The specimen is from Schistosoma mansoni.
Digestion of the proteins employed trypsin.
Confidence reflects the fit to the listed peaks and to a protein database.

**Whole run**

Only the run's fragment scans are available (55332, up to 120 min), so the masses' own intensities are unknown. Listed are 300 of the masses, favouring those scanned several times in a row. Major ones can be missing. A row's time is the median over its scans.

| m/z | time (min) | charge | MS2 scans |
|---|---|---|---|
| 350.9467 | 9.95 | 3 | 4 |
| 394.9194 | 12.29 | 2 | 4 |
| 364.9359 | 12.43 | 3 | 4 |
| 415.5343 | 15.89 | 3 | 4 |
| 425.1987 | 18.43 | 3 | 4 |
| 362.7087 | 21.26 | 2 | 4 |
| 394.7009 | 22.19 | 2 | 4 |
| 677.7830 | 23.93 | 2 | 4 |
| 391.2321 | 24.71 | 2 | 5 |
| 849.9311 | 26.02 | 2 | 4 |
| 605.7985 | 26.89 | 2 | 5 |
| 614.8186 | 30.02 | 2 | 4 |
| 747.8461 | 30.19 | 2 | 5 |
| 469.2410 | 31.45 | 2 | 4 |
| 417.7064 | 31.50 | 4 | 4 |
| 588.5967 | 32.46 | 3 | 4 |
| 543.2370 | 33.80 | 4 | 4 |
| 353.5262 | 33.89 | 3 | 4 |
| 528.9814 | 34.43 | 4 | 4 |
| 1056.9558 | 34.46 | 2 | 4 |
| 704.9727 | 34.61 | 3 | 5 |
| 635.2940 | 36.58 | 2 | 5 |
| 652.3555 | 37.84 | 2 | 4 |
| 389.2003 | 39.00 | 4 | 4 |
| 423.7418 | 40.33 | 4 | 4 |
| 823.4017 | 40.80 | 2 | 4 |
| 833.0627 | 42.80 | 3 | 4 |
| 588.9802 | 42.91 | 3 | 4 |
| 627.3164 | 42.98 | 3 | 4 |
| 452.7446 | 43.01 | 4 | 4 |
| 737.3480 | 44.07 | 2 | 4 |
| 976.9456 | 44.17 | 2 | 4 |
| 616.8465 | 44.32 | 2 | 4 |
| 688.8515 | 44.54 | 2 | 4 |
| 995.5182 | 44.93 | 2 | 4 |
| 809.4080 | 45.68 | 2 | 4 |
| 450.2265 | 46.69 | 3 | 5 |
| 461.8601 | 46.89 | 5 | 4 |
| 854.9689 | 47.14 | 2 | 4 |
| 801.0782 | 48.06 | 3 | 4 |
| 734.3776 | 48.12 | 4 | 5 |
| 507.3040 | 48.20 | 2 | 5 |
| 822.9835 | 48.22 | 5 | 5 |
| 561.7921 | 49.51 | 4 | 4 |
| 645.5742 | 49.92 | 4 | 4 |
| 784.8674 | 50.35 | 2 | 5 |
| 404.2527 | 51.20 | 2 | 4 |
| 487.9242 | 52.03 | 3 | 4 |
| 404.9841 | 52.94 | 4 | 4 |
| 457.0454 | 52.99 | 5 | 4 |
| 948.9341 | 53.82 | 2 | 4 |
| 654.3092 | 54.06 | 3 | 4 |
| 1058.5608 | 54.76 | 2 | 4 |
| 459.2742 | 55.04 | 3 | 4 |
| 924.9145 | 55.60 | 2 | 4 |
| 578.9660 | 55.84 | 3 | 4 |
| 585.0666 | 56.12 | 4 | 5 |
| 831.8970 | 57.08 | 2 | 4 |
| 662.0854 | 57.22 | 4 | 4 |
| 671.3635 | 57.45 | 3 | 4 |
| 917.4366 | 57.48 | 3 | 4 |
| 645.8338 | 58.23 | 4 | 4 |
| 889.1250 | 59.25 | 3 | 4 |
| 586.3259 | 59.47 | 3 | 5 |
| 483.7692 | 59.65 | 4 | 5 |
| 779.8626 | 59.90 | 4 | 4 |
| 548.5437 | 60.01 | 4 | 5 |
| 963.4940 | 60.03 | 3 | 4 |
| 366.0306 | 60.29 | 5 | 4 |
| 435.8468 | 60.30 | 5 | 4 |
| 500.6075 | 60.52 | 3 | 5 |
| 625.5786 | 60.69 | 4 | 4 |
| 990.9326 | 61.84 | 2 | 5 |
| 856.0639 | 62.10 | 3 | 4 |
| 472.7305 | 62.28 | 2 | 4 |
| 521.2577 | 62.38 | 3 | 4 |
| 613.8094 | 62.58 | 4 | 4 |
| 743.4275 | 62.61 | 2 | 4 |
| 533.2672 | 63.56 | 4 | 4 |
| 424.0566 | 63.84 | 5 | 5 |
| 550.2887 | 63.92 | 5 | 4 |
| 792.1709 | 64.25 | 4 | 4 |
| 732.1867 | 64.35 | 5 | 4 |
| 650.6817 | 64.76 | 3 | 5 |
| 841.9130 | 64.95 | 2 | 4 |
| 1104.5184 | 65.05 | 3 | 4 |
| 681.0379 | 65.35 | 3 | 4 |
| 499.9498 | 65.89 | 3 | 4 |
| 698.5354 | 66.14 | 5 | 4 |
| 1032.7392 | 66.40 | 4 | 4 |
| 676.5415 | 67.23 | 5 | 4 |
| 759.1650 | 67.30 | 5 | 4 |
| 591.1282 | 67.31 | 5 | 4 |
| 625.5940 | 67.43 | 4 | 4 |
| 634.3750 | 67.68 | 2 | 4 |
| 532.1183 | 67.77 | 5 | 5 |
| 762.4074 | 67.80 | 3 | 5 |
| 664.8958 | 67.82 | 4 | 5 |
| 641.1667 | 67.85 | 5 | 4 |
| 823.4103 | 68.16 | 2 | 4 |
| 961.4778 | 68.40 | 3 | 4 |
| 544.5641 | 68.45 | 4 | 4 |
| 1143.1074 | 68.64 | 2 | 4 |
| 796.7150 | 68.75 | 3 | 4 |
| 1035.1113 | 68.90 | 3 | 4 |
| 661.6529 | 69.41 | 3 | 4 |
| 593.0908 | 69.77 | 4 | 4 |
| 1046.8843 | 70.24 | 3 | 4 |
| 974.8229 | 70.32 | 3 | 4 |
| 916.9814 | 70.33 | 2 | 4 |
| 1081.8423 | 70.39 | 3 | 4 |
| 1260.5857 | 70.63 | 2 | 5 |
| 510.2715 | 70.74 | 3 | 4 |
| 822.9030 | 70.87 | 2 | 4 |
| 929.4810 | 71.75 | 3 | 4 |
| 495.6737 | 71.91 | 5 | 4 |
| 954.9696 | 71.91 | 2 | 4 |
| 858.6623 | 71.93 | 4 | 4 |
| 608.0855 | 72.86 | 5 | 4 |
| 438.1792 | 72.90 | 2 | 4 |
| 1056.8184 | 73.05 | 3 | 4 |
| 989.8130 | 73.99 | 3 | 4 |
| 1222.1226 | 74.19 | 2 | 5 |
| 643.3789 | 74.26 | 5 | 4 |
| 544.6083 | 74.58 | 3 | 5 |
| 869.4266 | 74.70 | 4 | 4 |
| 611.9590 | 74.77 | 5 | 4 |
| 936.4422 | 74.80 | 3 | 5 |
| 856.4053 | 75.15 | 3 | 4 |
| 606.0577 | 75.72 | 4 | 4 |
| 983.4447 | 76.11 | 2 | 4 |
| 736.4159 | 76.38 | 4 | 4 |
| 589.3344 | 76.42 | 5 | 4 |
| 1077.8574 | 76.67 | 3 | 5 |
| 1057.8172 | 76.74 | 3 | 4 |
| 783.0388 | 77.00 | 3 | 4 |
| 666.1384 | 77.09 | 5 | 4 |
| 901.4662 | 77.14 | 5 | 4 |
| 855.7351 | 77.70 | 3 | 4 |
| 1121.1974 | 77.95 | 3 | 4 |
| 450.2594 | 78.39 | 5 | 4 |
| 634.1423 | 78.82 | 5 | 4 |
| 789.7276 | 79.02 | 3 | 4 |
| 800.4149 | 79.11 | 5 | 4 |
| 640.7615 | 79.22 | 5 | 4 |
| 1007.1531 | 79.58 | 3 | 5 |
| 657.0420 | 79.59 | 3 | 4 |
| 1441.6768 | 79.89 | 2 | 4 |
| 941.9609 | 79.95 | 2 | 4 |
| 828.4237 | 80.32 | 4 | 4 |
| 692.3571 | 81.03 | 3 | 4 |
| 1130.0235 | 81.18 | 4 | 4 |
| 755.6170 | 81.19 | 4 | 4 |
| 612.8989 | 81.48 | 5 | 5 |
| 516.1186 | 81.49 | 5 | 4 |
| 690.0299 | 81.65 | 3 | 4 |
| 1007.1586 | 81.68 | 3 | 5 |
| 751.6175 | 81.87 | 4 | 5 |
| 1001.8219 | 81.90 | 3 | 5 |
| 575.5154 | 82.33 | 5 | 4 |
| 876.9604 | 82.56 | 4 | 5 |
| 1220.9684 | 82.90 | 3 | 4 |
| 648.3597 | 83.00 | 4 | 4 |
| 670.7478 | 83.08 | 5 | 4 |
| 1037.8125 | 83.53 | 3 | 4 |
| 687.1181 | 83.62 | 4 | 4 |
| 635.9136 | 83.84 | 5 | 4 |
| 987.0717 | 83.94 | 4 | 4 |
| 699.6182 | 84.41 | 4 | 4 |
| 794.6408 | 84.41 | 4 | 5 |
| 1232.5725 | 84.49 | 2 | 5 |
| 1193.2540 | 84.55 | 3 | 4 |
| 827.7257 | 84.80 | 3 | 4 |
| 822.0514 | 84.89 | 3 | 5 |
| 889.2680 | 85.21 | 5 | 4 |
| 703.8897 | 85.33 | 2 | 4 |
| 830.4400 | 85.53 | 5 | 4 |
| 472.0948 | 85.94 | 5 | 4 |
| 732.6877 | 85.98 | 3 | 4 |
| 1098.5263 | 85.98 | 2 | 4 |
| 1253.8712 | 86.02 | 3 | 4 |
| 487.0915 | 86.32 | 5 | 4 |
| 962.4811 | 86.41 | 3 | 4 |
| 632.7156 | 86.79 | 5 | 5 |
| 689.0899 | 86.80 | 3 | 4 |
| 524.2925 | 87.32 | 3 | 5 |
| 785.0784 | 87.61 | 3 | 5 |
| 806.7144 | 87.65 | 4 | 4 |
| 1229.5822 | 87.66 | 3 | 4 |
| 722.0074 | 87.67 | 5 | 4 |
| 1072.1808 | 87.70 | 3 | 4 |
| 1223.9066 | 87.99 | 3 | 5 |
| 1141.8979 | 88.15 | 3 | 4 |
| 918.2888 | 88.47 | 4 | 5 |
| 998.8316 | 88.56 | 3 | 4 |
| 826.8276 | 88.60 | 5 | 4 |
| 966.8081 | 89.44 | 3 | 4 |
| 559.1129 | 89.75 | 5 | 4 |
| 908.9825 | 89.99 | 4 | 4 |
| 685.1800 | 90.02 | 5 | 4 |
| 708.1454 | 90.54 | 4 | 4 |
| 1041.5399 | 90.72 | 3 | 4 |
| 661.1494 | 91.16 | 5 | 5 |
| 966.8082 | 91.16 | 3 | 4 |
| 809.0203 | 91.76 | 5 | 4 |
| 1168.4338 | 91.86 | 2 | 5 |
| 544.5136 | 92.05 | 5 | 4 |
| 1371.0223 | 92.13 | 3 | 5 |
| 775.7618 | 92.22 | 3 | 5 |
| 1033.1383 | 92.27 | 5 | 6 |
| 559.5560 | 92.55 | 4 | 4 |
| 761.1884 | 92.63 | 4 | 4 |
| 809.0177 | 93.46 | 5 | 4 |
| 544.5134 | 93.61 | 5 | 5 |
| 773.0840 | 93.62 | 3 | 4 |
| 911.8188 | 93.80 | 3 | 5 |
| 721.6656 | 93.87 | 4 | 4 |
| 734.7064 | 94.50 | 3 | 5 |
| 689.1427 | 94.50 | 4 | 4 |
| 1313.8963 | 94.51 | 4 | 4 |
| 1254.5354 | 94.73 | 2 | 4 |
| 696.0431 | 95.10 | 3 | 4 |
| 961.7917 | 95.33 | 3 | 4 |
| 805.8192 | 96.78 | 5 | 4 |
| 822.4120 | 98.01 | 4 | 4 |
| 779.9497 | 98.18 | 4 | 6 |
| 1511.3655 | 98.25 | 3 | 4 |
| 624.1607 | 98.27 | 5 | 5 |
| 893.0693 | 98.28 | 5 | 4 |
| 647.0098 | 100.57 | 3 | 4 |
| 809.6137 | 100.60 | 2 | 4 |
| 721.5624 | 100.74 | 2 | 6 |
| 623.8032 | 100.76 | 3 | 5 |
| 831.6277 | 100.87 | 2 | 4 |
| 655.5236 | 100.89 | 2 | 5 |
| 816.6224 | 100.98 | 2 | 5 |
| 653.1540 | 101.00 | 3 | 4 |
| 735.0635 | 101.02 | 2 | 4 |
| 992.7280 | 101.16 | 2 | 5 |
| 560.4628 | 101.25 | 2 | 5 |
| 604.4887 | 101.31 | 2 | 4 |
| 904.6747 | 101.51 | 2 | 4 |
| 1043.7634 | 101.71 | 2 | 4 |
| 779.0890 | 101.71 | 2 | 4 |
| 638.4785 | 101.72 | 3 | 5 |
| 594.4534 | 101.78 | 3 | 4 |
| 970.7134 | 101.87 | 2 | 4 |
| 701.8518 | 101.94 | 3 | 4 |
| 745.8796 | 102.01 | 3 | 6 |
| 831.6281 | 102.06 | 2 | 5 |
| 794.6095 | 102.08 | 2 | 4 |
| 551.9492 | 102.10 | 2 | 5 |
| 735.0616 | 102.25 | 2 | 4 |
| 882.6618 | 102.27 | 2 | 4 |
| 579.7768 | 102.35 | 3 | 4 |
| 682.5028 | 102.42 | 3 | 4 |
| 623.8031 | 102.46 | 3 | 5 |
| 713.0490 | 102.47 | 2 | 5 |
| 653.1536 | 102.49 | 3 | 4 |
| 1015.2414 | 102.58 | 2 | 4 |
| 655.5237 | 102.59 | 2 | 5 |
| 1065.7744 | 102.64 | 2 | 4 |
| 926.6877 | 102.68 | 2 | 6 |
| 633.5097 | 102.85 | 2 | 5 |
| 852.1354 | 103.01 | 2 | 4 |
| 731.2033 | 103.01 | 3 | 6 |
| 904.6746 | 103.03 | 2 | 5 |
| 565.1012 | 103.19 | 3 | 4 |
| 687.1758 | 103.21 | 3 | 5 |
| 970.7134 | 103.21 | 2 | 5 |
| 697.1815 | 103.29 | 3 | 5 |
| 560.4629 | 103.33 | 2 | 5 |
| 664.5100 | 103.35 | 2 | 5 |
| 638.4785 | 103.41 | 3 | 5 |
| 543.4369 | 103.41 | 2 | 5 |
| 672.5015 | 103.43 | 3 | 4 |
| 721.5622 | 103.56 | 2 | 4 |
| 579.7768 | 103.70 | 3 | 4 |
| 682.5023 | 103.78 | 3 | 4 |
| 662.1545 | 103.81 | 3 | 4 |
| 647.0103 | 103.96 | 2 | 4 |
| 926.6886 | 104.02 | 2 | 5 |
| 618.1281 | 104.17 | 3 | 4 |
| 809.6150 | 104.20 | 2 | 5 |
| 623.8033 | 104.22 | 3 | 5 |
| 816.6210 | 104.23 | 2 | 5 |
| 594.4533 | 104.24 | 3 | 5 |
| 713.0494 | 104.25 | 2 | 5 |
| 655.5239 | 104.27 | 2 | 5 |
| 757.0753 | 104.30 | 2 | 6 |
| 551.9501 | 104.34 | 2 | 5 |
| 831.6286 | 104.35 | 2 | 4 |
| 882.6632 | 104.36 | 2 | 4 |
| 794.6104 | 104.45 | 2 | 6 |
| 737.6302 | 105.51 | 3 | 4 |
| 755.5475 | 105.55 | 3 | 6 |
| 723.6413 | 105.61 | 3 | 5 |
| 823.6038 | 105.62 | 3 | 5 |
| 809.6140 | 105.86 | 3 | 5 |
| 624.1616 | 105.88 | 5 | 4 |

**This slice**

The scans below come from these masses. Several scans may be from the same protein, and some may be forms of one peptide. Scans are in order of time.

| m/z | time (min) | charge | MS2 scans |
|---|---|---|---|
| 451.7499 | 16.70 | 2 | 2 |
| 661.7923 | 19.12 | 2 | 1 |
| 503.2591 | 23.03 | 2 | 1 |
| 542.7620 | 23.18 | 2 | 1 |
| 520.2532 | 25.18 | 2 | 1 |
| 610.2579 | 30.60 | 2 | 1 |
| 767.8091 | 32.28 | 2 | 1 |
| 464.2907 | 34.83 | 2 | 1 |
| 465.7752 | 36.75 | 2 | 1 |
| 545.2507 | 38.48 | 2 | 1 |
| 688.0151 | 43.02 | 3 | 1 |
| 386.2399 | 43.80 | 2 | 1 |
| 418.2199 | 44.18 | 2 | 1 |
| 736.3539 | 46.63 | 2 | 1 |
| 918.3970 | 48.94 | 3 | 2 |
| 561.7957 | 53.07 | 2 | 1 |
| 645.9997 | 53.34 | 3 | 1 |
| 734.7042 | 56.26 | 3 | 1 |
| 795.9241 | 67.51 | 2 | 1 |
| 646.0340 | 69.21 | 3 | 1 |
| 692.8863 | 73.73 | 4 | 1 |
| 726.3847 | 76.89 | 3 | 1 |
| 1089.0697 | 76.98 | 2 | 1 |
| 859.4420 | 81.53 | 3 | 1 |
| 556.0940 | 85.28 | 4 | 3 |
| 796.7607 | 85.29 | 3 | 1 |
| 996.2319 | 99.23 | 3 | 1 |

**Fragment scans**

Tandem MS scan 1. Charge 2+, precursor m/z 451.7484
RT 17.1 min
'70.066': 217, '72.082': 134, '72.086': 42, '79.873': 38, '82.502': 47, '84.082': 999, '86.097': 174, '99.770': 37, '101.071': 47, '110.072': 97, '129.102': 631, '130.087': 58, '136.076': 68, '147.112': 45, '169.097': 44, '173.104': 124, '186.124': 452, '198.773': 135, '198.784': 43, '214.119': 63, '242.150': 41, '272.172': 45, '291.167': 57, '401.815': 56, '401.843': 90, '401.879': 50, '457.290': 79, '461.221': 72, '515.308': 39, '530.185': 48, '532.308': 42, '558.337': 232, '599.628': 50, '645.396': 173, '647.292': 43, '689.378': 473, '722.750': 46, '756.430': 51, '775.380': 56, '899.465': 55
Sequence: NVMTGKPR
Est. probability: 0.99
From: U1 small nuclear ribonucleoprotein 70 kDa (G4VEH2)
Interpreted peaks: y2+ 272.172, y4+ 457.290, y5+ 558.337, y6+ 689.378, b2+ 214.119, a2+ 186.124, immonium P 70.066, immonium V 72.082, immonium K-NH3 84.082

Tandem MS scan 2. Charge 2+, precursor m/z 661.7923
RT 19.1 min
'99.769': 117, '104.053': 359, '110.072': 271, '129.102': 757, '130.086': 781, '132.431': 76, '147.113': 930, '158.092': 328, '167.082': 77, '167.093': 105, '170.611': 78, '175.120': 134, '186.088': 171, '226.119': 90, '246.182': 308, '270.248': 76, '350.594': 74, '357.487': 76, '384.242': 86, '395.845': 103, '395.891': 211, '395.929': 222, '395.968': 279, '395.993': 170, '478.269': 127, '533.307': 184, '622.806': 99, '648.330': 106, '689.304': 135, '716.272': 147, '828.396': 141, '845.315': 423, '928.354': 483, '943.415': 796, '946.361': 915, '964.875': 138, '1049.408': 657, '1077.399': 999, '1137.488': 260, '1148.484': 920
Sequence: NAGHDAQETMVK and a sodium ion in place of a proton (+21.982 Da), position not fixed by the fragments
Est. probability: 0.90
From: Putative chaperonin containing t-complex protein 1, zeta subunit, tcpz (G4V5L4)
Interpreted peaks: y1+ 147.113, y2+ 246.182, y4+ 478.269, y7+ 828.396, y8+ 943.415, y10+ 1137.488, b2+ 186.088, b8+ 845.315, b9+ 946.361, b10+ 1077.399, y1-H2O+ 129.102, y1-NH3+ 130.086, b9-H2O+ 928.354, a2+ 158.092, a10+ 1049.408, immonium M 104.053, immonium H 110.072

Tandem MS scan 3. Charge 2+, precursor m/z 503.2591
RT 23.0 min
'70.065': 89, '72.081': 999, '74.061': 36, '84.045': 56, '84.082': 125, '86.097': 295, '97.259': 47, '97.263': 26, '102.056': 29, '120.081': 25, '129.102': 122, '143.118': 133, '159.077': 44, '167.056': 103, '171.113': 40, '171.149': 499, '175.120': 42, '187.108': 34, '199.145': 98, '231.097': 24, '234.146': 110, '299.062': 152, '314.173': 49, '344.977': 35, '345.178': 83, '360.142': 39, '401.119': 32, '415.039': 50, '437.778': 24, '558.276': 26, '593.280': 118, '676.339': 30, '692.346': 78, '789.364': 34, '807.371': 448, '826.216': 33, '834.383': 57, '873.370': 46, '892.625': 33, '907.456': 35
Sequence: VVDVTEESK
Est. probability: 0.99
From: NIF3-like protein 1 (G4LY02)
Interpreted peaks: y2+ 234.146, y5+ 593.280, y6+ 692.346, y7+ 807.371, b2+ 199.145, b3+ 314.173, y1-H2O+ 129.102, y3-H2O+ 345.178, y7-H2O+ 789.364, a2+ 171.149, internal-TE 231.097, internal-TEE 360.142, immonium V 72.081, immonium T 74.061, immonium E-H2O 84.045, immonium K-NH3 84.082, immonium E 102.056

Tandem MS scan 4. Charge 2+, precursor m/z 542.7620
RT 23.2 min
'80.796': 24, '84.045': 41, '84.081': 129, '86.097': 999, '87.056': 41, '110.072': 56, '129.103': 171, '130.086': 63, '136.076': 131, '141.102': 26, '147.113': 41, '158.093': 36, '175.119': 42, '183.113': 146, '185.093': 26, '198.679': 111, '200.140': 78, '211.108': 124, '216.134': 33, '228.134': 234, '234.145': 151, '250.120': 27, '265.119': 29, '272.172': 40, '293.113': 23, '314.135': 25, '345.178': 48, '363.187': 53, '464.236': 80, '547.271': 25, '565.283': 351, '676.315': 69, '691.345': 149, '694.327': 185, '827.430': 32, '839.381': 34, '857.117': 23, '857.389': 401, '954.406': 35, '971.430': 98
Sequence: LNYETTESK
Est. probability: 0.99
From: U1 small nuclear ribonucleoprotein 70 kDa (G4VEH2)
Interpreted peaks: y1+ 147.113, y2+ 234.145, y3+ 363.187, y4+ 464.236, y5+ 565.283, y6+ 694.327, y7+ 857.389, y8+ 971.430, b2+ 228.134, y1-H2O+ 129.103, y1-NH3+ 130.086, y2-H2O+ 216.134, y3-H2O+ 345.178, y5-H2O+ 547.271, y6-H2O+ 676.315, y7-H2O+ 839.381, y8-NH3+ 954.406, b2-NH3+ 211.108, a2+ 200.140, internal-YE-CO 265.119, internal-YE 293.113, immonium E-H2O 84.045, immonium K-NH3 84.081, immonium L/I 86.097, immonium N 87.056, immonium Y 136.076

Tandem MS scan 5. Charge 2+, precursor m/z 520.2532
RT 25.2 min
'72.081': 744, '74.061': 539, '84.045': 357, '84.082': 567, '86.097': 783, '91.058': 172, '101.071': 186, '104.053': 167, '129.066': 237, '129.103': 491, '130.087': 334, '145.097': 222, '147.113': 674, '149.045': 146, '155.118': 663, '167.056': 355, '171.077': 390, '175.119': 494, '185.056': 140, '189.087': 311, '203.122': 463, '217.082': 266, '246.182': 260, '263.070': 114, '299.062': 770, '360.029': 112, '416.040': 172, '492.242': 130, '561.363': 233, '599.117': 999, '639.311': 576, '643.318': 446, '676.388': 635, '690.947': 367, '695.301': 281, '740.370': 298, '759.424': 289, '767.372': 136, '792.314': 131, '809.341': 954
Sequence: TDM(+15.99)DTTLVK
Est. probability: 0.99
From: Putative chaperonin containing t-complex protein 1, zeta subunit, tcpz (G4V5L4)
Interpreted peaks: y1+ 147.113, y2+ 246.182, y5+ 561.363, y6+ 676.388, b2+ 217.082, y1-H2O+ 129.103, y1-NH3+ 130.087, y7-CH4SO+ 759.424, a1+ 74.061, a2+ 189.087, immonium V 72.081, immonium K-NH3 84.082, immonium L/I 86.097, immonium M 104.053

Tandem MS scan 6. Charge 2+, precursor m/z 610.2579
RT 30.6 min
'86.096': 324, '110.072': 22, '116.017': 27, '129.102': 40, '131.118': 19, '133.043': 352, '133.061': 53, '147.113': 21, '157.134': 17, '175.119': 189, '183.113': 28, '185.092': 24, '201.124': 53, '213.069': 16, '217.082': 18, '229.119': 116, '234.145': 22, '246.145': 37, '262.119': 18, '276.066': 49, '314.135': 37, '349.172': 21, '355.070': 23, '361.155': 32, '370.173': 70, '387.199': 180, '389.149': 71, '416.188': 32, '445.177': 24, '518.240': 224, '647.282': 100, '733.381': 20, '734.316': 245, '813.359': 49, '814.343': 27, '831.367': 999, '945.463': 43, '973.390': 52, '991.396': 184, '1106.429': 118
Sequence: IDC(+57.02)PSEMPDR
Est. probability: 0.99
From: Putative chaperonin containing t-complex protein 1, zeta subunit, tcpz (G4V5L4)
Interpreted peaks: y1+ 175.119, y3+ 387.199, y4+ 518.240, y5+ 647.282, y6+ 734.316, y7+ 831.367, y7++ 416.188, y8+ 991.396, y9+ 1106.429, b2+ 229.119, b3+ 389.149, y3-NH3+ 370.173, y7-H2O+ 813.359, y7-NH3+ 814.343, y8-H2O+ 973.390, a2+ 201.124, a3+ 361.155, internal-PS 185.092, internal-SE 217.082, internal-DC(+57.02) 276.066, internal-PSE 314.135, internal-PSEM 445.177, immonium L/I 86.096, immonium C(cam) 133.043

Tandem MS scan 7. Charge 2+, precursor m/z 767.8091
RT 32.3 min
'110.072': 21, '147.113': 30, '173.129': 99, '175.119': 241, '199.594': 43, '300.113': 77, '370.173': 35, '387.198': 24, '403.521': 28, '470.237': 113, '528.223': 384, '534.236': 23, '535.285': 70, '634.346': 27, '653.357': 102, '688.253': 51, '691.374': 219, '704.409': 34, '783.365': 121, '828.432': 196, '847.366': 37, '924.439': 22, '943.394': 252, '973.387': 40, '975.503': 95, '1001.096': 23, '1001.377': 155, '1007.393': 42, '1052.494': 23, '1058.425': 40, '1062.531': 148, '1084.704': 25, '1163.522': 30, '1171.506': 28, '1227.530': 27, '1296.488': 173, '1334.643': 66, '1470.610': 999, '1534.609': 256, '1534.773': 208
Sequence: C(+39.99)RIDC(+57.02)PSEM(+15.99)PDR
Est. probability: 0.75
From: Putative chaperonin containing t-complex protein 1, zeta subunit, tcpz (G4V5L4), if the peptide is right
Interpreted peaks: y1+ 175.119, y3+ 387.198, y4+ 534.236, y7+ 847.366, y8+ 1007.393, b2+ 300.113, b4+ 528.223, b5+ 688.253, b8+ 1001.377, y3-NH3+ 370.173, y4-CH4SO+ 470.237, y7-CH4SO+ 783.365, y8-CH4SO+ 943.394, y9-CH4SO+ 1058.425, y10-CH4SO+ 1171.506, a8+ 973.387, parent+ 1534.609

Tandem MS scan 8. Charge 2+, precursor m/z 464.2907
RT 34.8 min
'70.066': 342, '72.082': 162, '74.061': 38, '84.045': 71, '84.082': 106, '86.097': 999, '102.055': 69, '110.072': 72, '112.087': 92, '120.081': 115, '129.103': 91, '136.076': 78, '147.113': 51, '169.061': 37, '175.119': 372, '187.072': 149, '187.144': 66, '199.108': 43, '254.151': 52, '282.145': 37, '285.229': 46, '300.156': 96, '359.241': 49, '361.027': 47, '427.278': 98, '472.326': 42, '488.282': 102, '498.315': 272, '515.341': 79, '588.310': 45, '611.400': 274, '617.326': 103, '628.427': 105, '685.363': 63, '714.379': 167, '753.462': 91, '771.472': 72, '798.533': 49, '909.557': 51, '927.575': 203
Sequence: EGILALRR
Est. probability: 0.99
From: Putative chaperonin containing t-complex protein 1, zeta subunit, tcpz (G4V5L4)
Interpreted peaks: y1+ 175.119, y4+ 515.341, y5+ 628.427, y7+ 798.533, b2+ 187.072, b3+ 300.156, b7+ 753.462, y3-NH3+ 427.278, y4-NH3+ 498.315, y5-NH3+ 611.400, b2-H2O+ 169.061, b3-H2O+ 282.145, a1+ 102.055, parent+ 927.575, immonium E-H2O 84.045, immonium L/I 86.097, immonium R-NH3 112.087
Further peaks fit a co-eluting peptide: LTPEEALR/2 at m/z 464.76, with y3+ 359.241, y4+ 488.282, y5+ 617.326, y6+ 714.379

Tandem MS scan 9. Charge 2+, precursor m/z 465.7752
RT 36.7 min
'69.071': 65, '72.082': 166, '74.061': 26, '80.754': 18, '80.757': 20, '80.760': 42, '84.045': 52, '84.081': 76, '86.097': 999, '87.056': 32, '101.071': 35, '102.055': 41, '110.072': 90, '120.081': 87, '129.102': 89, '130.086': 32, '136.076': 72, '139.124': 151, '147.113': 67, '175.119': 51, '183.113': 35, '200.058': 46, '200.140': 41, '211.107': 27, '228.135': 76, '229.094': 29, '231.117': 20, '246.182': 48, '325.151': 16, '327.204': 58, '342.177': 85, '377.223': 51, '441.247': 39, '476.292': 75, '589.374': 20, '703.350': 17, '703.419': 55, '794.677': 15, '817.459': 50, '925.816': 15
Sequence: INNIVMVK
Est. probability: 0.99
From: U1 small nuclear ribonucleoprotein 70 kDa (G4VEH2)
Interpreted peaks: y1+ 147.113, y2+ 246.182, y3+ 377.223, y4+ 476.292, y5+ 589.374, y6+ 703.419, y7+ 817.459, b2+ 228.135, b3+ 342.177, y1-H2O+ 129.102, y1-NH3+ 130.086, b2-NH3+ 211.107, b3-NH3+ 325.151, a2+ 200.140, internal-NN 229.094, internal-VM 231.117, internal-NIV 327.204, internal-NNIV 441.247, immonium V 72.082, immonium K-NH3 84.081, immonium L/I 86.097, immonium N 87.056

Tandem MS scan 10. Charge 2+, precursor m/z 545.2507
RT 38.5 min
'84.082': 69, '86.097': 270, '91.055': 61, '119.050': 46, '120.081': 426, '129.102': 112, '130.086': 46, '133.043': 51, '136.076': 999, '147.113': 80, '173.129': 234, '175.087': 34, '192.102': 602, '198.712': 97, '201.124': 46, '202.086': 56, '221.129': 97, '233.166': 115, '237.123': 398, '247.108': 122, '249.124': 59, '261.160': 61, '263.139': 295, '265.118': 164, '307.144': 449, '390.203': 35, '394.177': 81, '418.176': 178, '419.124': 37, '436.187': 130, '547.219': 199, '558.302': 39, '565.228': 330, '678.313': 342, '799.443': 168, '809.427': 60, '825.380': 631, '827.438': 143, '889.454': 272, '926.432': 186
Sequence: YTFIEEC(+57.02)K
Est. probability: 0.99
From: Putative chaperonin containing t-complex protein 1, zeta subunit, tcpz (G4V5L4)
Interpreted peaks: y1+ 147.113, y2+ 307.144, y3+ 436.187, y4+ 565.228, y5+ 678.313, y6+ 825.380, y7+ 926.432, b2+ 265.118, y1-H2O+ 129.102, y1-NH3+ 130.086, y3-H2O+ 418.176, y4-H2O+ 547.219, b2-H2O+ 247.108, b3-H2O+ 394.177, a2+ 237.123, internal-TF-CO 221.129, internal-FI-CO 233.166, internal-TF 249.124, internal-FI 261.160, internal-FIE 390.203, internal-EEC(+57.02) 419.124, immonium K-NH3 84.082, immonium L/I 86.097, immonium F 120.081, immonium C(cam) 133.043, immonium Y 136.076

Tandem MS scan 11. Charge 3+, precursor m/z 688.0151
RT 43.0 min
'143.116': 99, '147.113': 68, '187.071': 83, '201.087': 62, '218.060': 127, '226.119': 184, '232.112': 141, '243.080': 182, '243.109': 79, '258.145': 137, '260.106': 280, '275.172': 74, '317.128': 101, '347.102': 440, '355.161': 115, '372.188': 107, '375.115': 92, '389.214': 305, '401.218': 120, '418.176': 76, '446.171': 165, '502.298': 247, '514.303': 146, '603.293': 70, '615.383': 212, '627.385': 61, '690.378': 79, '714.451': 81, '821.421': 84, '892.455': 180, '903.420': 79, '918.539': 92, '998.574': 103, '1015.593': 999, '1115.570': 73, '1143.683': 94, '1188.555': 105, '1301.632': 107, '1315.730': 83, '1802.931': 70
Sequence: VC(+57.02)GEVSDGDKPGFVIINQK
Est. probability: 0.99
From: Putative chaperonin containing t-complex protein 1, zeta subunit, tcpz (G4V5L4)
Interpreted peaks: y1+ 147.113, y2+ 275.172, y3+ 389.214, y4+ 502.298, y5+ 615.383, y6+ 714.451, y8+ 918.539, y9+ 1015.593, y10+ 1143.683, y12+ 1315.730, y17+ 1802.931, b2+ 260.106, b3+ 317.128, b4+ 446.171, y2-NH3+ 258.145, y3-NH3+ 372.188, y9-NH3+ 998.574, a2+ 232.112, a4+ 418.176, internal-GE 187.071, internal-C(+57.02)G 218.060, internal-NQ 243.109, internal-C(+57.02)GE 347.102, internal-SDGD 375.115, internal-PGFV 401.218, internal-PGFVI 514.303, internal-PGFVII 627.385

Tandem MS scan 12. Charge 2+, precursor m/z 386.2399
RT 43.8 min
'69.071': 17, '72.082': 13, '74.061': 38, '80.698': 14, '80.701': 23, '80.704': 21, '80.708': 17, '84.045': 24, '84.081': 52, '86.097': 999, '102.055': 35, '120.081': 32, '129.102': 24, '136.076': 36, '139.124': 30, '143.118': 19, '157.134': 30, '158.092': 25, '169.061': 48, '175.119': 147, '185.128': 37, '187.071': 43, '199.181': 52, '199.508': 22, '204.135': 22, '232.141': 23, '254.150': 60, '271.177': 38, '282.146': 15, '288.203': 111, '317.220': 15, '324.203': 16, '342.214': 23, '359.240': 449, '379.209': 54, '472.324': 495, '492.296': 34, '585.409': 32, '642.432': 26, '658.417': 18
Against scan 8, the neutral mass is about 156.10 Da lighter. Shared peaks include scan 8's b2+ and y1+. Moved by the same mass: scan 8's y4+ to 359.240 (y3+ here), y5+ to 472.324 (y4+ here), y7+ to 642.432 (y6+ here).
Sequence: EGILALR
Est. probability: 0.99
From: Putative chaperonin containing t-complex protein 1, zeta subunit, tcpz (G4V5L4)
Interpreted peaks: y1+ 175.119, y2+ 288.203, y3+ 359.240, y4+ 472.324, y5+ 585.409, y6+ 642.432, b2+ 187.071, y1-NH3+ 158.092, y2-NH3+ 271.177, y3-NH3+ 342.214, b2-H2O+ 169.061, b3-H2O+ 282.146, a1+ 102.055, internal-LA-CO 157.134, internal-LA 185.128, immonium E-H2O 84.045, immonium L/I 86.097

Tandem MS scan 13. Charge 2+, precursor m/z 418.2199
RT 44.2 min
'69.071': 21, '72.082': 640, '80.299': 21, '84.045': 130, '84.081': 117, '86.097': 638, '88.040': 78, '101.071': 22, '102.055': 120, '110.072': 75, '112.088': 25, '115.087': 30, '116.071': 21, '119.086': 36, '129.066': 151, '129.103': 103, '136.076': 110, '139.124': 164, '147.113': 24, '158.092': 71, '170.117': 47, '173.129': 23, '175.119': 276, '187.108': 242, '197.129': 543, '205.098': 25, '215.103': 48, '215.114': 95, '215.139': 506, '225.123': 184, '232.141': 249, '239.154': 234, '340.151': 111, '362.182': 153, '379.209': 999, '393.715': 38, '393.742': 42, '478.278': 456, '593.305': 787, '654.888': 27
Sequence: EIDVFGR
Est. probability: 0.99
From: U1 small nuclear ribonucleoprotein 70 kDa (G4VEH2)
Interpreted peaks: y1+ 175.119, y2+ 232.141, y3+ 379.209, y4+ 478.278, y5+ 593.305, y1-NH3+ 158.092, y2-NH3+ 215.114, y3-NH3+ 362.182, b2-H2O+ 225.123, b3-H2O+ 340.151, a1+ 102.055, a2+ 215.139, internal-DV-CO 187.108, internal-FG 205.098, internal-DV 215.103, immonium V 72.082, immonium E-H2O 84.045, immonium L/I 86.097, immonium D 88.040, immonium R-NH3 112.088

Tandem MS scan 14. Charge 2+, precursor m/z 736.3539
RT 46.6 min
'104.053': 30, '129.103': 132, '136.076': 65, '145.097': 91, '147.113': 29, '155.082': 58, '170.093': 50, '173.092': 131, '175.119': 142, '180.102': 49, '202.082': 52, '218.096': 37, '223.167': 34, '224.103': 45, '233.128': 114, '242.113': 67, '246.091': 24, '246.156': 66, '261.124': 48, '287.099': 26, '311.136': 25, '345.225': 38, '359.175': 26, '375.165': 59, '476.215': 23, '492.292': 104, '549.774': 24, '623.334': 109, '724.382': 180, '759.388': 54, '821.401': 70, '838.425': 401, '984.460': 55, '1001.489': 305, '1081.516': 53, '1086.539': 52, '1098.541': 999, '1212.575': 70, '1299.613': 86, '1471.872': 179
Sequence: ATSNPYNTMFVAR
Est. probability: 0.99
From: U1 small nuclear ribonucleoprotein 70 kDa (G4VEH2)
Interpreted peaks: y1+ 175.119, y2+ 246.156, y3+ 345.225, y4+ 492.292, y5+ 623.334, y6+ 724.382, y7+ 838.425, y8+ 1001.489, y9+ 1098.541, y9++ 549.774, y10+ 1212.575, y11+ 1299.613, b2+ 173.092, y7-NH3+ 821.401, y8-NH3+ 984.460, y9-NH3+ 1081.516, b2-H2O+ 155.082, b3-H2O+ 242.113, a2+ 145.097, internal-SN 202.082, internal-PY-CO 233.128, internal-PY 261.124, internal-NPY 375.165, internal-PYNT 476.215, immonium M 104.053, immonium Y 136.076

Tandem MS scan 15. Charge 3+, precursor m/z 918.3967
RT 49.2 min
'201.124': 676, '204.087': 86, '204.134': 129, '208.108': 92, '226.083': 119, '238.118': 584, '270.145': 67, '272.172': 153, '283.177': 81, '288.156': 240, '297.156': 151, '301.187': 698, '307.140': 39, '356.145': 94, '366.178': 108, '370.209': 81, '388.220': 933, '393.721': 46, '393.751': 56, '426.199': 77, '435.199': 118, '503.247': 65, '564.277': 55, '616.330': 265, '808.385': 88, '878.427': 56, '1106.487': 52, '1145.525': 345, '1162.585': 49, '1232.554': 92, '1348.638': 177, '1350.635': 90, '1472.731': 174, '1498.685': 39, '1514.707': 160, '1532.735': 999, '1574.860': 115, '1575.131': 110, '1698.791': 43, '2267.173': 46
Sequence: no peptide assigned

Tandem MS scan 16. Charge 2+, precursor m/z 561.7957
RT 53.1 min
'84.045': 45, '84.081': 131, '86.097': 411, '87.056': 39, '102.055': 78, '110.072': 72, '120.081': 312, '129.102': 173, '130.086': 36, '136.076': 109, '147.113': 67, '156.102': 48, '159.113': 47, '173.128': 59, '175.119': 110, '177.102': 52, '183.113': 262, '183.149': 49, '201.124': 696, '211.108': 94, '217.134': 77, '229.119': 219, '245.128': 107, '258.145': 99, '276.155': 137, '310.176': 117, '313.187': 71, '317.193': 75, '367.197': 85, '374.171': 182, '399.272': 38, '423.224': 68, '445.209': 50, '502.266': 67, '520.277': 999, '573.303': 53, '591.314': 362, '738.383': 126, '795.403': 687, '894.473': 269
Sequence: EVVGFAPFEK
Est. probability: 0.99
From: Large ribosomal subunit protein eL36 (Q15ET2)
Interpreted peaks: y1+ 147.113, y2+ 276.155, y3+ 423.224, y4+ 520.277, y5+ 591.314, y6+ 738.383, y7+ 795.403, y8+ 894.473, b2+ 229.119, y1-H2O+ 129.102, y1-NH3+ 130.086, y2-H2O+ 258.145, y4-H2O+ 502.266, y5-H2O+ 573.303, b2-H2O+ 211.108, b3-H2O+ 310.176, b4-H2O+ 367.197, a1+ 102.055, a2+ 201.124, internal-PF-CO 217.134, internal-PF 245.128, internal-PFE 374.171, internal-APFE 445.209, immonium E-H2O 84.045, immonium K-NH3 84.081, immonium F 120.081

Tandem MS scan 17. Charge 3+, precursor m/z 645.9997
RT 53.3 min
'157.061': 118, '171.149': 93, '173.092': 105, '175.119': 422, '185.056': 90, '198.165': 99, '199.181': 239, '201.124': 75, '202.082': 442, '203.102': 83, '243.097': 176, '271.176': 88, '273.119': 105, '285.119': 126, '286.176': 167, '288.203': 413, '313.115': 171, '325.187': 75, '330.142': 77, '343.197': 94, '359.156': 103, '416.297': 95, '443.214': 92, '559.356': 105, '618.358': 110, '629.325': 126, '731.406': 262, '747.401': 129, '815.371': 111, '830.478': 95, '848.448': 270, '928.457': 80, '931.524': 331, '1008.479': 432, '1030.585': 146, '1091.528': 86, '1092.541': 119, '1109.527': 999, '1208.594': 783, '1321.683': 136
Sequence: SNAGITAIVTC(+57.02)TESDLKR
Est. probability: 0.99
From: NIF3-like protein 1 (G4LY02)
Interpreted peaks: y1+ 175.119, y3+ 416.297, y5+ 618.358, y6+ 747.401, y7+ 848.448, y8+ 1008.479, y9+ 1109.527, y10+ 1208.594, y11+ 1321.683, b2+ 202.082, b3+ 273.119, b4+ 330.142, b2-NH3+ 185.056, b4-NH3+ 313.115, internal-TA 173.092, internal-VT 201.124, internal-ITA 286.176, internal-AGIT 343.197

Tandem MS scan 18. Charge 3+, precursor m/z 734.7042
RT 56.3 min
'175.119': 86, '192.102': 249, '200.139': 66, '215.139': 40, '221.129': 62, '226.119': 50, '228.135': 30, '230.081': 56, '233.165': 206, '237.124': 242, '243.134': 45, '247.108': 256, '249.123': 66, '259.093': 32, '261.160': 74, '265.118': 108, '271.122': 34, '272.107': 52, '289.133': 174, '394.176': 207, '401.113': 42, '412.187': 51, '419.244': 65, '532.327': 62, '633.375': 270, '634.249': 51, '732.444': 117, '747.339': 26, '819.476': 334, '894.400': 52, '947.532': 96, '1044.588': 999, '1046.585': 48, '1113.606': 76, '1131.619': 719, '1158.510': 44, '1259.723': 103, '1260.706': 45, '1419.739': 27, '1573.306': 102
Relative to scan 10, this peptide measures about 1112.60 Da heavier. Shared peaks include that scan's b2+. Shifted by that mass: that scan's y1+ to 1259.723 (y11+ here), y2+ to 1419.739 (y12+ here).
Sequence: YTFIEEC(+57.02)KSPQSVTLLMR
Est. probability: 0.99
From: Putative chaperonin containing t-complex protein 1, zeta subunit, tcpz (G4V5L4)
Interpreted peaks: y1+ 175.119, y3+ 419.244, y4+ 532.327, y5+ 633.375, y6+ 732.444, y7+ 819.476, y8+ 947.532, y9+ 1044.588, y10+ 1131.619, y11+ 1259.723, y12+ 1419.739, b2+ 265.118, b3+ 412.187, b9+ 1158.510, y2-NH3+ 289.133, y10-H2O+ 1113.606, b2-H2O+ 247.108, b3-H2O+ 394.176, a2+ 237.124, internal-TL 215.139, internal-TF-CO 221.129, internal-PQ 226.119, internal-FI-CO 233.165, internal-IE 243.134, internal-TF 249.123, internal-EE 259.093, internal-FI 261.160

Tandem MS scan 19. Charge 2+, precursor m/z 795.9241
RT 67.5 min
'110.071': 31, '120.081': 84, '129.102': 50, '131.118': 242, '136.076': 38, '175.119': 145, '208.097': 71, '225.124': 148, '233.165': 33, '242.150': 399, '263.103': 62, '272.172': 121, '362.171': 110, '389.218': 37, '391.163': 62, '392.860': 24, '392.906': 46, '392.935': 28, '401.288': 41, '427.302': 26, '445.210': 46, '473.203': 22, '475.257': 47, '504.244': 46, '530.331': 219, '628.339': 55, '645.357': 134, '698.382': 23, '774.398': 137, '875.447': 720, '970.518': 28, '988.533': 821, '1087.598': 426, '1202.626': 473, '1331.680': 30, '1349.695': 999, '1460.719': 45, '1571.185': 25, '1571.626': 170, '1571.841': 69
Sequence: LQFDVITEDEILR
Est. probability: 0.99
From: Tropomyosin-1 (A0A5K4F9N2)
Interpreted peaks: y1+ 175.119, y3+ 401.288, y4+ 530.331, y5+ 645.357, y6+ 774.398, y7+ 875.447, y8+ 988.533, y9+ 1087.598, y10+ 1202.626, y11+ 1349.695, b2+ 242.150, b3+ 389.218, b4+ 504.244, y8-H2O+ 970.518, y11-H2O+ 1331.680, y12-NH3+ 1460.719, b2-NH3+ 225.124, b6-H2O+ 698.382, internal-FD 263.103, internal-FDV 362.171, internal-QFD 391.163, internal-FDVI 475.257, immonium F 120.081

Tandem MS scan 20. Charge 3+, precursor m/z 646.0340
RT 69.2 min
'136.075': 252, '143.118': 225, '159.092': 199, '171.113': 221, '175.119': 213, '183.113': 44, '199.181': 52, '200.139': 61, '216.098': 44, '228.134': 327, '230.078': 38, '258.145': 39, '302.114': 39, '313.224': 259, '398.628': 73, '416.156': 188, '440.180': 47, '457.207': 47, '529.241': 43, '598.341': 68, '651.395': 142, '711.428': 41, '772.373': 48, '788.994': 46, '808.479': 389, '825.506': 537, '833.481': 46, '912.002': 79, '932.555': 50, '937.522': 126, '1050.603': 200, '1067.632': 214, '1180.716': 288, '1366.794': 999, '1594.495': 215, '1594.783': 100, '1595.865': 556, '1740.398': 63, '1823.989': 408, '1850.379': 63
Sequence: LGGINDWLLEPLAVNRR
Est. probability: 0.99
From: NIF3-like protein 1 (G4LY02)
Interpreted peaks: y1+ 175.119, y7+ 825.506, y9+ 1067.632, y10+ 1180.716, y11+ 1366.794, y13+ 1595.865, y16++ 912.002, b2+ 171.113, b3+ 228.134, y5-NH3+ 598.341, y6-NH3+ 711.428, y7-NH3+ 808.479, y8-NH3+ 937.522, y9-NH3+ 1050.603, a2+ 143.118, a3+ 200.139, internal-ND 230.078, internal-DW 302.114, internal-NDW 416.156, internal-INDW 529.241, internal-PLAVNR 651.395, immonium W 159.092

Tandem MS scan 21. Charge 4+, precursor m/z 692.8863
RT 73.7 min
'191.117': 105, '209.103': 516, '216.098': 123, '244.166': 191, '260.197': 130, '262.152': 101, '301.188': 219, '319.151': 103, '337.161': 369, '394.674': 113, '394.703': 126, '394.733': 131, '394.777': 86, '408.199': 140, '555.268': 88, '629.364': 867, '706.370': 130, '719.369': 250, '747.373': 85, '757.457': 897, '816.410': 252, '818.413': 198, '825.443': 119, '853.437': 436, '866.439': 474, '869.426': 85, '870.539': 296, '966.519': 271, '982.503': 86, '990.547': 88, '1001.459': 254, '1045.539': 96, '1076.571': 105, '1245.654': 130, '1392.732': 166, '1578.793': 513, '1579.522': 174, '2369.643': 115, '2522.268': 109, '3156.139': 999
Sequence: AQHAFSINLAAARGLYDVLKTNLGPK
Est. probability: 0.90
From: Putative chaperonin containing t-complex protein 1, zeta subunit, tcpz (G4V5L4)
Interpreted peaks: y2+ 244.166, y3+ 301.188, y6+ 629.364, y7+ 757.457, y8+ 870.539, b3+ 337.161, b4+ 408.199, b5+ 555.268, b8+ 869.426, b9+ 982.503, b3-H2O+ 319.151

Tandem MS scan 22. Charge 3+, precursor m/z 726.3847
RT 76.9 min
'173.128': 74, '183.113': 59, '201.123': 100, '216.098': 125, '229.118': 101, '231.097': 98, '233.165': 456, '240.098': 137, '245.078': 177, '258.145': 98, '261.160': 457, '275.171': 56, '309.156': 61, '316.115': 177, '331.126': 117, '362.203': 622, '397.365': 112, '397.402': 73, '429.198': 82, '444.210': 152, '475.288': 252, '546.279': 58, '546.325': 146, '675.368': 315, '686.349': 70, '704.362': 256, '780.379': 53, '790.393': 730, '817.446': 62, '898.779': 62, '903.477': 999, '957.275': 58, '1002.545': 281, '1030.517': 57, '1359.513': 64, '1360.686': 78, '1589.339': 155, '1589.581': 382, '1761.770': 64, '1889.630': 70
Sequence: IFITNDLTEQVLDEAISQK
Est. probability: 0.99
From: NIF3-like protein 1 (G4LY02)
Interpreted peaks: y2+ 275.171, y3+ 362.203, y5+ 546.325, y6+ 675.368, y7+ 790.393, y8+ 903.477, y9+ 1002.545, y12+ 1360.686, b2+ 261.160, b4+ 475.288, b6+ 704.362, b7+ 817.446, y2-NH3+ 258.145, b6-H2O+ 686.349, b9-NH3+ 1030.517, a2+ 233.165, internal-IS-CO 173.128, internal-IS-H2O 183.113, internal-IS 201.123, internal-TN 216.098, internal-DL 229.118, internal-TE 231.097, internal-DE 245.078, internal-DEA 316.115, internal-TND 331.126, internal-LDEA 429.198, internal-ITND 444.210

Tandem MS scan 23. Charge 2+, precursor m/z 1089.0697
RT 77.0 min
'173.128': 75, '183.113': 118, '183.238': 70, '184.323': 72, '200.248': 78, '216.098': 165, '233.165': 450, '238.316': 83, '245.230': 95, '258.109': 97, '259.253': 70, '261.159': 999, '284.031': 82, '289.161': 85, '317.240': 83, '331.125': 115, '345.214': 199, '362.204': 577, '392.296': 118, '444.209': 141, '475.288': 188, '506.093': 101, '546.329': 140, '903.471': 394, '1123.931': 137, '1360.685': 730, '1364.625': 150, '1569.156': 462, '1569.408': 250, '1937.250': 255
Same neutral mass as scan 22, in a different charge state and at about the same time. Recurring here: scan 22's b2+, b4+, y3+, y5+, y8+ and y12+.
Sequence: IFITNDLTEQVLDEAISQK
Est. probability: 0.90
From: NIF3-like protein 1 (G4LY02)
Interpreted peaks: y3+ 362.204, y5+ 546.329, y8+ 903.471, y12+ 1360.685, b2+ 261.159, b4+ 475.288, a2+ 233.165, internal-TN 216.098, internal-EQ 258.109, internal-TND 331.125, internal-ITND 444.209

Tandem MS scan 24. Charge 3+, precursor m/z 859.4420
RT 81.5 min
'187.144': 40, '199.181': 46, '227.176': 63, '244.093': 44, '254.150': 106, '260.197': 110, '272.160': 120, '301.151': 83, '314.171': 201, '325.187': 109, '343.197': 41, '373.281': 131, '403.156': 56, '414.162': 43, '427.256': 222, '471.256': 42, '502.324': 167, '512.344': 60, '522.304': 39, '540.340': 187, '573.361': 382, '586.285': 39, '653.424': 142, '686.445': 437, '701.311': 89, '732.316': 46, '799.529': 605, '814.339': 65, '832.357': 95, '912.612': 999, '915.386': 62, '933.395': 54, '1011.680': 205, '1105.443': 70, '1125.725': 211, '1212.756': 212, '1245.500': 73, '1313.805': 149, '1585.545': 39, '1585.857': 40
Sequence: VATAQDDMTGDGTTSNVLLIAELLK
Est. probability: 0.99
From: Putative chaperonin containing t-complex protein 1, zeta subunit, tcpz (G4V5L4)
Interpreted peaks: y2+ 260.197, y3+ 373.281, y3++ 187.144, y4+ 502.324, y5+ 573.361, y6+ 686.445, y7+ 799.529, y8+ 912.612, y9+ 1011.680, y10+ 1125.725, y11+ 1212.756, y12+ 1313.805, b3+ 272.160, b4+ 343.197, b5+ 471.256, b6+ 586.285, b7+ 701.311, b8+ 832.357, b9+ 933.395, b11+ 1105.443, b3-H2O+ 254.150, b4-H2O+ 325.187, b8-H2O+ 814.339, b9-H2O+ 915.386, b13-H2O+ 1245.500, internal-LL-CO 199.181, internal-LL 227.176, internal-QD 244.093, internal-TAQ 301.151, internal-IAE 314.171, internal-LIAE 427.256

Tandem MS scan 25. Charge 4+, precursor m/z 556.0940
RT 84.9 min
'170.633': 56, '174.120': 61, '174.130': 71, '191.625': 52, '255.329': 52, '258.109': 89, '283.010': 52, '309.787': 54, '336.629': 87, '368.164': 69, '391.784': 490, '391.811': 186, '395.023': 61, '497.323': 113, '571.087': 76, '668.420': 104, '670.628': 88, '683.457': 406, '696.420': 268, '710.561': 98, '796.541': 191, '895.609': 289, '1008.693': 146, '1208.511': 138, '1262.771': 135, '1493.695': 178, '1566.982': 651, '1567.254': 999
Sequence: ARLGVQAFADALLVIPKVLAR
Est. probability: 0.90
From: Putative chaperonin containing t-complex protein 1, zeta subunit, tcpz (G4V5L4)
Interpreted peaks: y6+ 683.457, y7+ 796.541, y8+ 895.609, y9+ 1008.693, b5+ 497.323, b7+ 696.420, a7+ 668.420, internal-ADA 258.109

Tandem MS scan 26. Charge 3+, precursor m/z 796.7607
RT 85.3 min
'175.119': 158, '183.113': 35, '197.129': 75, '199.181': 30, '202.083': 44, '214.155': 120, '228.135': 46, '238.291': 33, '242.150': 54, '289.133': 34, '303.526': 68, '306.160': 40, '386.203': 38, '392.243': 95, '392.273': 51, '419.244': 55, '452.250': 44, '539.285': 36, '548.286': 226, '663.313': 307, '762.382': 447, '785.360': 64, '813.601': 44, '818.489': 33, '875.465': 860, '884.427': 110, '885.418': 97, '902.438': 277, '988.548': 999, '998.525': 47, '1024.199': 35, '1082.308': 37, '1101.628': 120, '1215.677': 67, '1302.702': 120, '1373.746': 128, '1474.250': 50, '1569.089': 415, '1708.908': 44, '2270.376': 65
Sequence: QIINSC(+57.02)SVIASNILLVDEIMR
Est. probability: 0.99
From: Putative chaperonin containing t-complex protein 1, zeta subunit, tcpz (G4V5L4)
Interpreted peaks: y1+ 175.119, y2+ 306.160, y3+ 419.244, y4+ 548.286, y5+ 663.313, y6+ 762.382, y7+ 875.465, y8+ 988.548, y9+ 1101.628, y10+ 1215.677, y11+ 1302.702, y12+ 1373.746, b2+ 242.150, b8+ 902.438, y2-NH3+ 289.133, b4-NH3+ 452.250, b5-NH3+ 539.285, b7-H2O+ 785.360, b8-H2O+ 884.427, b8-NH3+ 885.418, a2+ 214.155, internal-NS 202.083, internal-IN 228.135, internal-IASN 386.203

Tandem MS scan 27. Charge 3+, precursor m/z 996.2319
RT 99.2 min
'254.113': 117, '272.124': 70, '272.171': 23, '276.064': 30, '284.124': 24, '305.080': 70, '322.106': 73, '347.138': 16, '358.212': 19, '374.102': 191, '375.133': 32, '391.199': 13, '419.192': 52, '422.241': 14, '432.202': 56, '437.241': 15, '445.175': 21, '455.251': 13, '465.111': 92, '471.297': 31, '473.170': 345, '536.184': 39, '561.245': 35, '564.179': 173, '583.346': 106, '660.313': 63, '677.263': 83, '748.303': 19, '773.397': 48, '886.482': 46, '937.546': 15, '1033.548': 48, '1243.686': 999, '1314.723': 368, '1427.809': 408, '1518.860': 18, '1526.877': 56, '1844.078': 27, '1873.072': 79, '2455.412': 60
Sequence: (+42.01)-TQFLPPNLLALFAPRDPIPFLPPIEK
Est. probability: 0.60
From: U1 small nuclear ribonucleoprotein 70 kDa (G4VEH2), if the peptide is right
Interpreted peaks: y5+ 583.346, y13+ 1518.860, y22+ 2455.412, b2+ 272.124, b3+ 419.192, b2-H2O+ 254.113, a3+ 391.199

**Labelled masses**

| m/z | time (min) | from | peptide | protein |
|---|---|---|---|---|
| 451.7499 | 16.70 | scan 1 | NVMTGKPR | U1 small nuclear ribonucleoprotein 70 kDa (G4VEH2) |
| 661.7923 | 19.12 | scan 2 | NAGHDAQETMVK plus a sodium ion in place of a proton (+21.982 Da), site not determined | Putative chaperonin containing t-complex protein 1, zeta subunit, tcpz (G4V5L4) |
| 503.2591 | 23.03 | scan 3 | VVDVTEESK | NIF3-like protein 1 (G4LY02) |
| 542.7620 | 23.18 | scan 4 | LNYETTESK | U1 small nuclear ribonucleoprotein 70 kDa (G4VEH2) |
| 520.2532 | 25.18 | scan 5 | TDM(+15.99)DTTLVK | Putative chaperonin containing t-complex protein 1, zeta subunit, tcpz (G4V5L4) |
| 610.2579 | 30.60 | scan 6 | IDC(+57.02)PSEMPDR | Putative chaperonin containing t-complex protein 1, zeta subunit, tcpz (G4V5L4) |
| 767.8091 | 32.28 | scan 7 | C(+39.99)RIDC(+57.02)PSEM(+15.99)PDR (uncertain) | Putative chaperonin containing t-complex protein 1, zeta subunit, tcpz (G4V5L4), if the peptide is right |
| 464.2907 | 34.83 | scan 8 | EGILALRR | Putative chaperonin containing t-complex protein 1, zeta subunit, tcpz (G4V5L4) |
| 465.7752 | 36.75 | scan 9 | INNIVMVK | U1 small nuclear ribonucleoprotein 70 kDa (G4VEH2) |
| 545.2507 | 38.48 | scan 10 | YTFIEEC(+57.02)K | Putative chaperonin containing t-complex protein 1, zeta subunit, tcpz (G4V5L4) |
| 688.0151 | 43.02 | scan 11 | VC(+57.02)GEVSDGDKPGFVIINQK | Putative chaperonin containing t-complex protein 1, zeta subunit, tcpz (G4V5L4) |
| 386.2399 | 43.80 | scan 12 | EGILALR | Putative chaperonin containing t-complex protein 1, zeta subunit, tcpz (G4V5L4) |
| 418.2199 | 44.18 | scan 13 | EIDVFGR | U1 small nuclear ribonucleoprotein 70 kDa (G4VEH2) |
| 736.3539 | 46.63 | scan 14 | ATSNPYNTMFVAR | U1 small nuclear ribonucleoprotein 70 kDa (G4VEH2) |
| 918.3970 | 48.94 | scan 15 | no label | - |
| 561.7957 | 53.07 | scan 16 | EVVGFAPFEK | Large ribosomal subunit protein eL36 (Q15ET2) |
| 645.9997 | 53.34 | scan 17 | SNAGITAIVTC(+57.02)TESDLKR | NIF3-like protein 1 (G4LY02) |
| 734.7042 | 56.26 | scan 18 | YTFIEEC(+57.02)KSPQSVTLLMR | Putative chaperonin containing t-complex protein 1, zeta subunit, tcpz (G4V5L4) |
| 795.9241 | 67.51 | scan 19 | LQFDVITEDEILR | Tropomyosin-1 (A0A5K4F9N2) |
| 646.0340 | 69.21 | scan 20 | LGGINDWLLEPLAVNRR | NIF3-like protein 1 (G4LY02) |
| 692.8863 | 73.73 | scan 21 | AQHAFSINLAAARGLYDVLKTNLGPK | Putative chaperonin containing t-complex protein 1, zeta subunit, tcpz (G4V5L4) |
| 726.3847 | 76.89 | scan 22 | IFITNDLTEQVLDEAISQK | NIF3-like protein 1 (G4LY02) |
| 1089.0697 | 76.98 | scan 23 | IFITNDLTEQVLDEAISQK | NIF3-like protein 1 (G4LY02) |
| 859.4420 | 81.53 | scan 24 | VATAQDDMTGDGTTSNVLLIAELLK | Putative chaperonin containing t-complex protein 1, zeta subunit, tcpz (G4V5L4) |
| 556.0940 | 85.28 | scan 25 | ARLGVQAFADALLVIPKVLAR | Putative chaperonin containing t-complex protein 1, zeta subunit, tcpz (G4V5L4) |
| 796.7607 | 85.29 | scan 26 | QIINSC(+57.02)SVIASNILLVDEIMR | Putative chaperonin containing t-complex protein 1, zeta subunit, tcpz (G4V5L4) |
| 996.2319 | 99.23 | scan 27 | (+42.01)-TQFLPPNLLALFAPRDPIPFLPPIEK (uncertain) | U1 small nuclear ribonucleoprotein 70 kDa (G4VEH2), if the peptide is right |

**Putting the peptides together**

- Scans 1, 4, 9, 13 and 14: 5 peptides of U1 small nuclear ribonucleoprotein 70 kDa (G4VEH2). These scans cover residues 95-116 and 120-142 of its 307 residues. Scan 27 may belong here too.
- Scans 2, 5, 6, 8, 10, 11, 12, 18, 21, 24, 25 and 26: 12 peptides of Putative chaperonin containing t-complex protein 1, zeta subunit, tcpz (G4V5L4). These scans cover residues 16-41, 80-104, 139-148, 203-211, 284-302, 315-322, 367-384, 440-472 and 519-539 of its 547 residues. Scan 7 may belong here too.
- Scans 3, 17, 20, 22 and 23: 4 peptides of NIF3-like protein 1 (G4LY02). These scans cover residues 40-58, 107-123 and 164-190 of its 347 residues.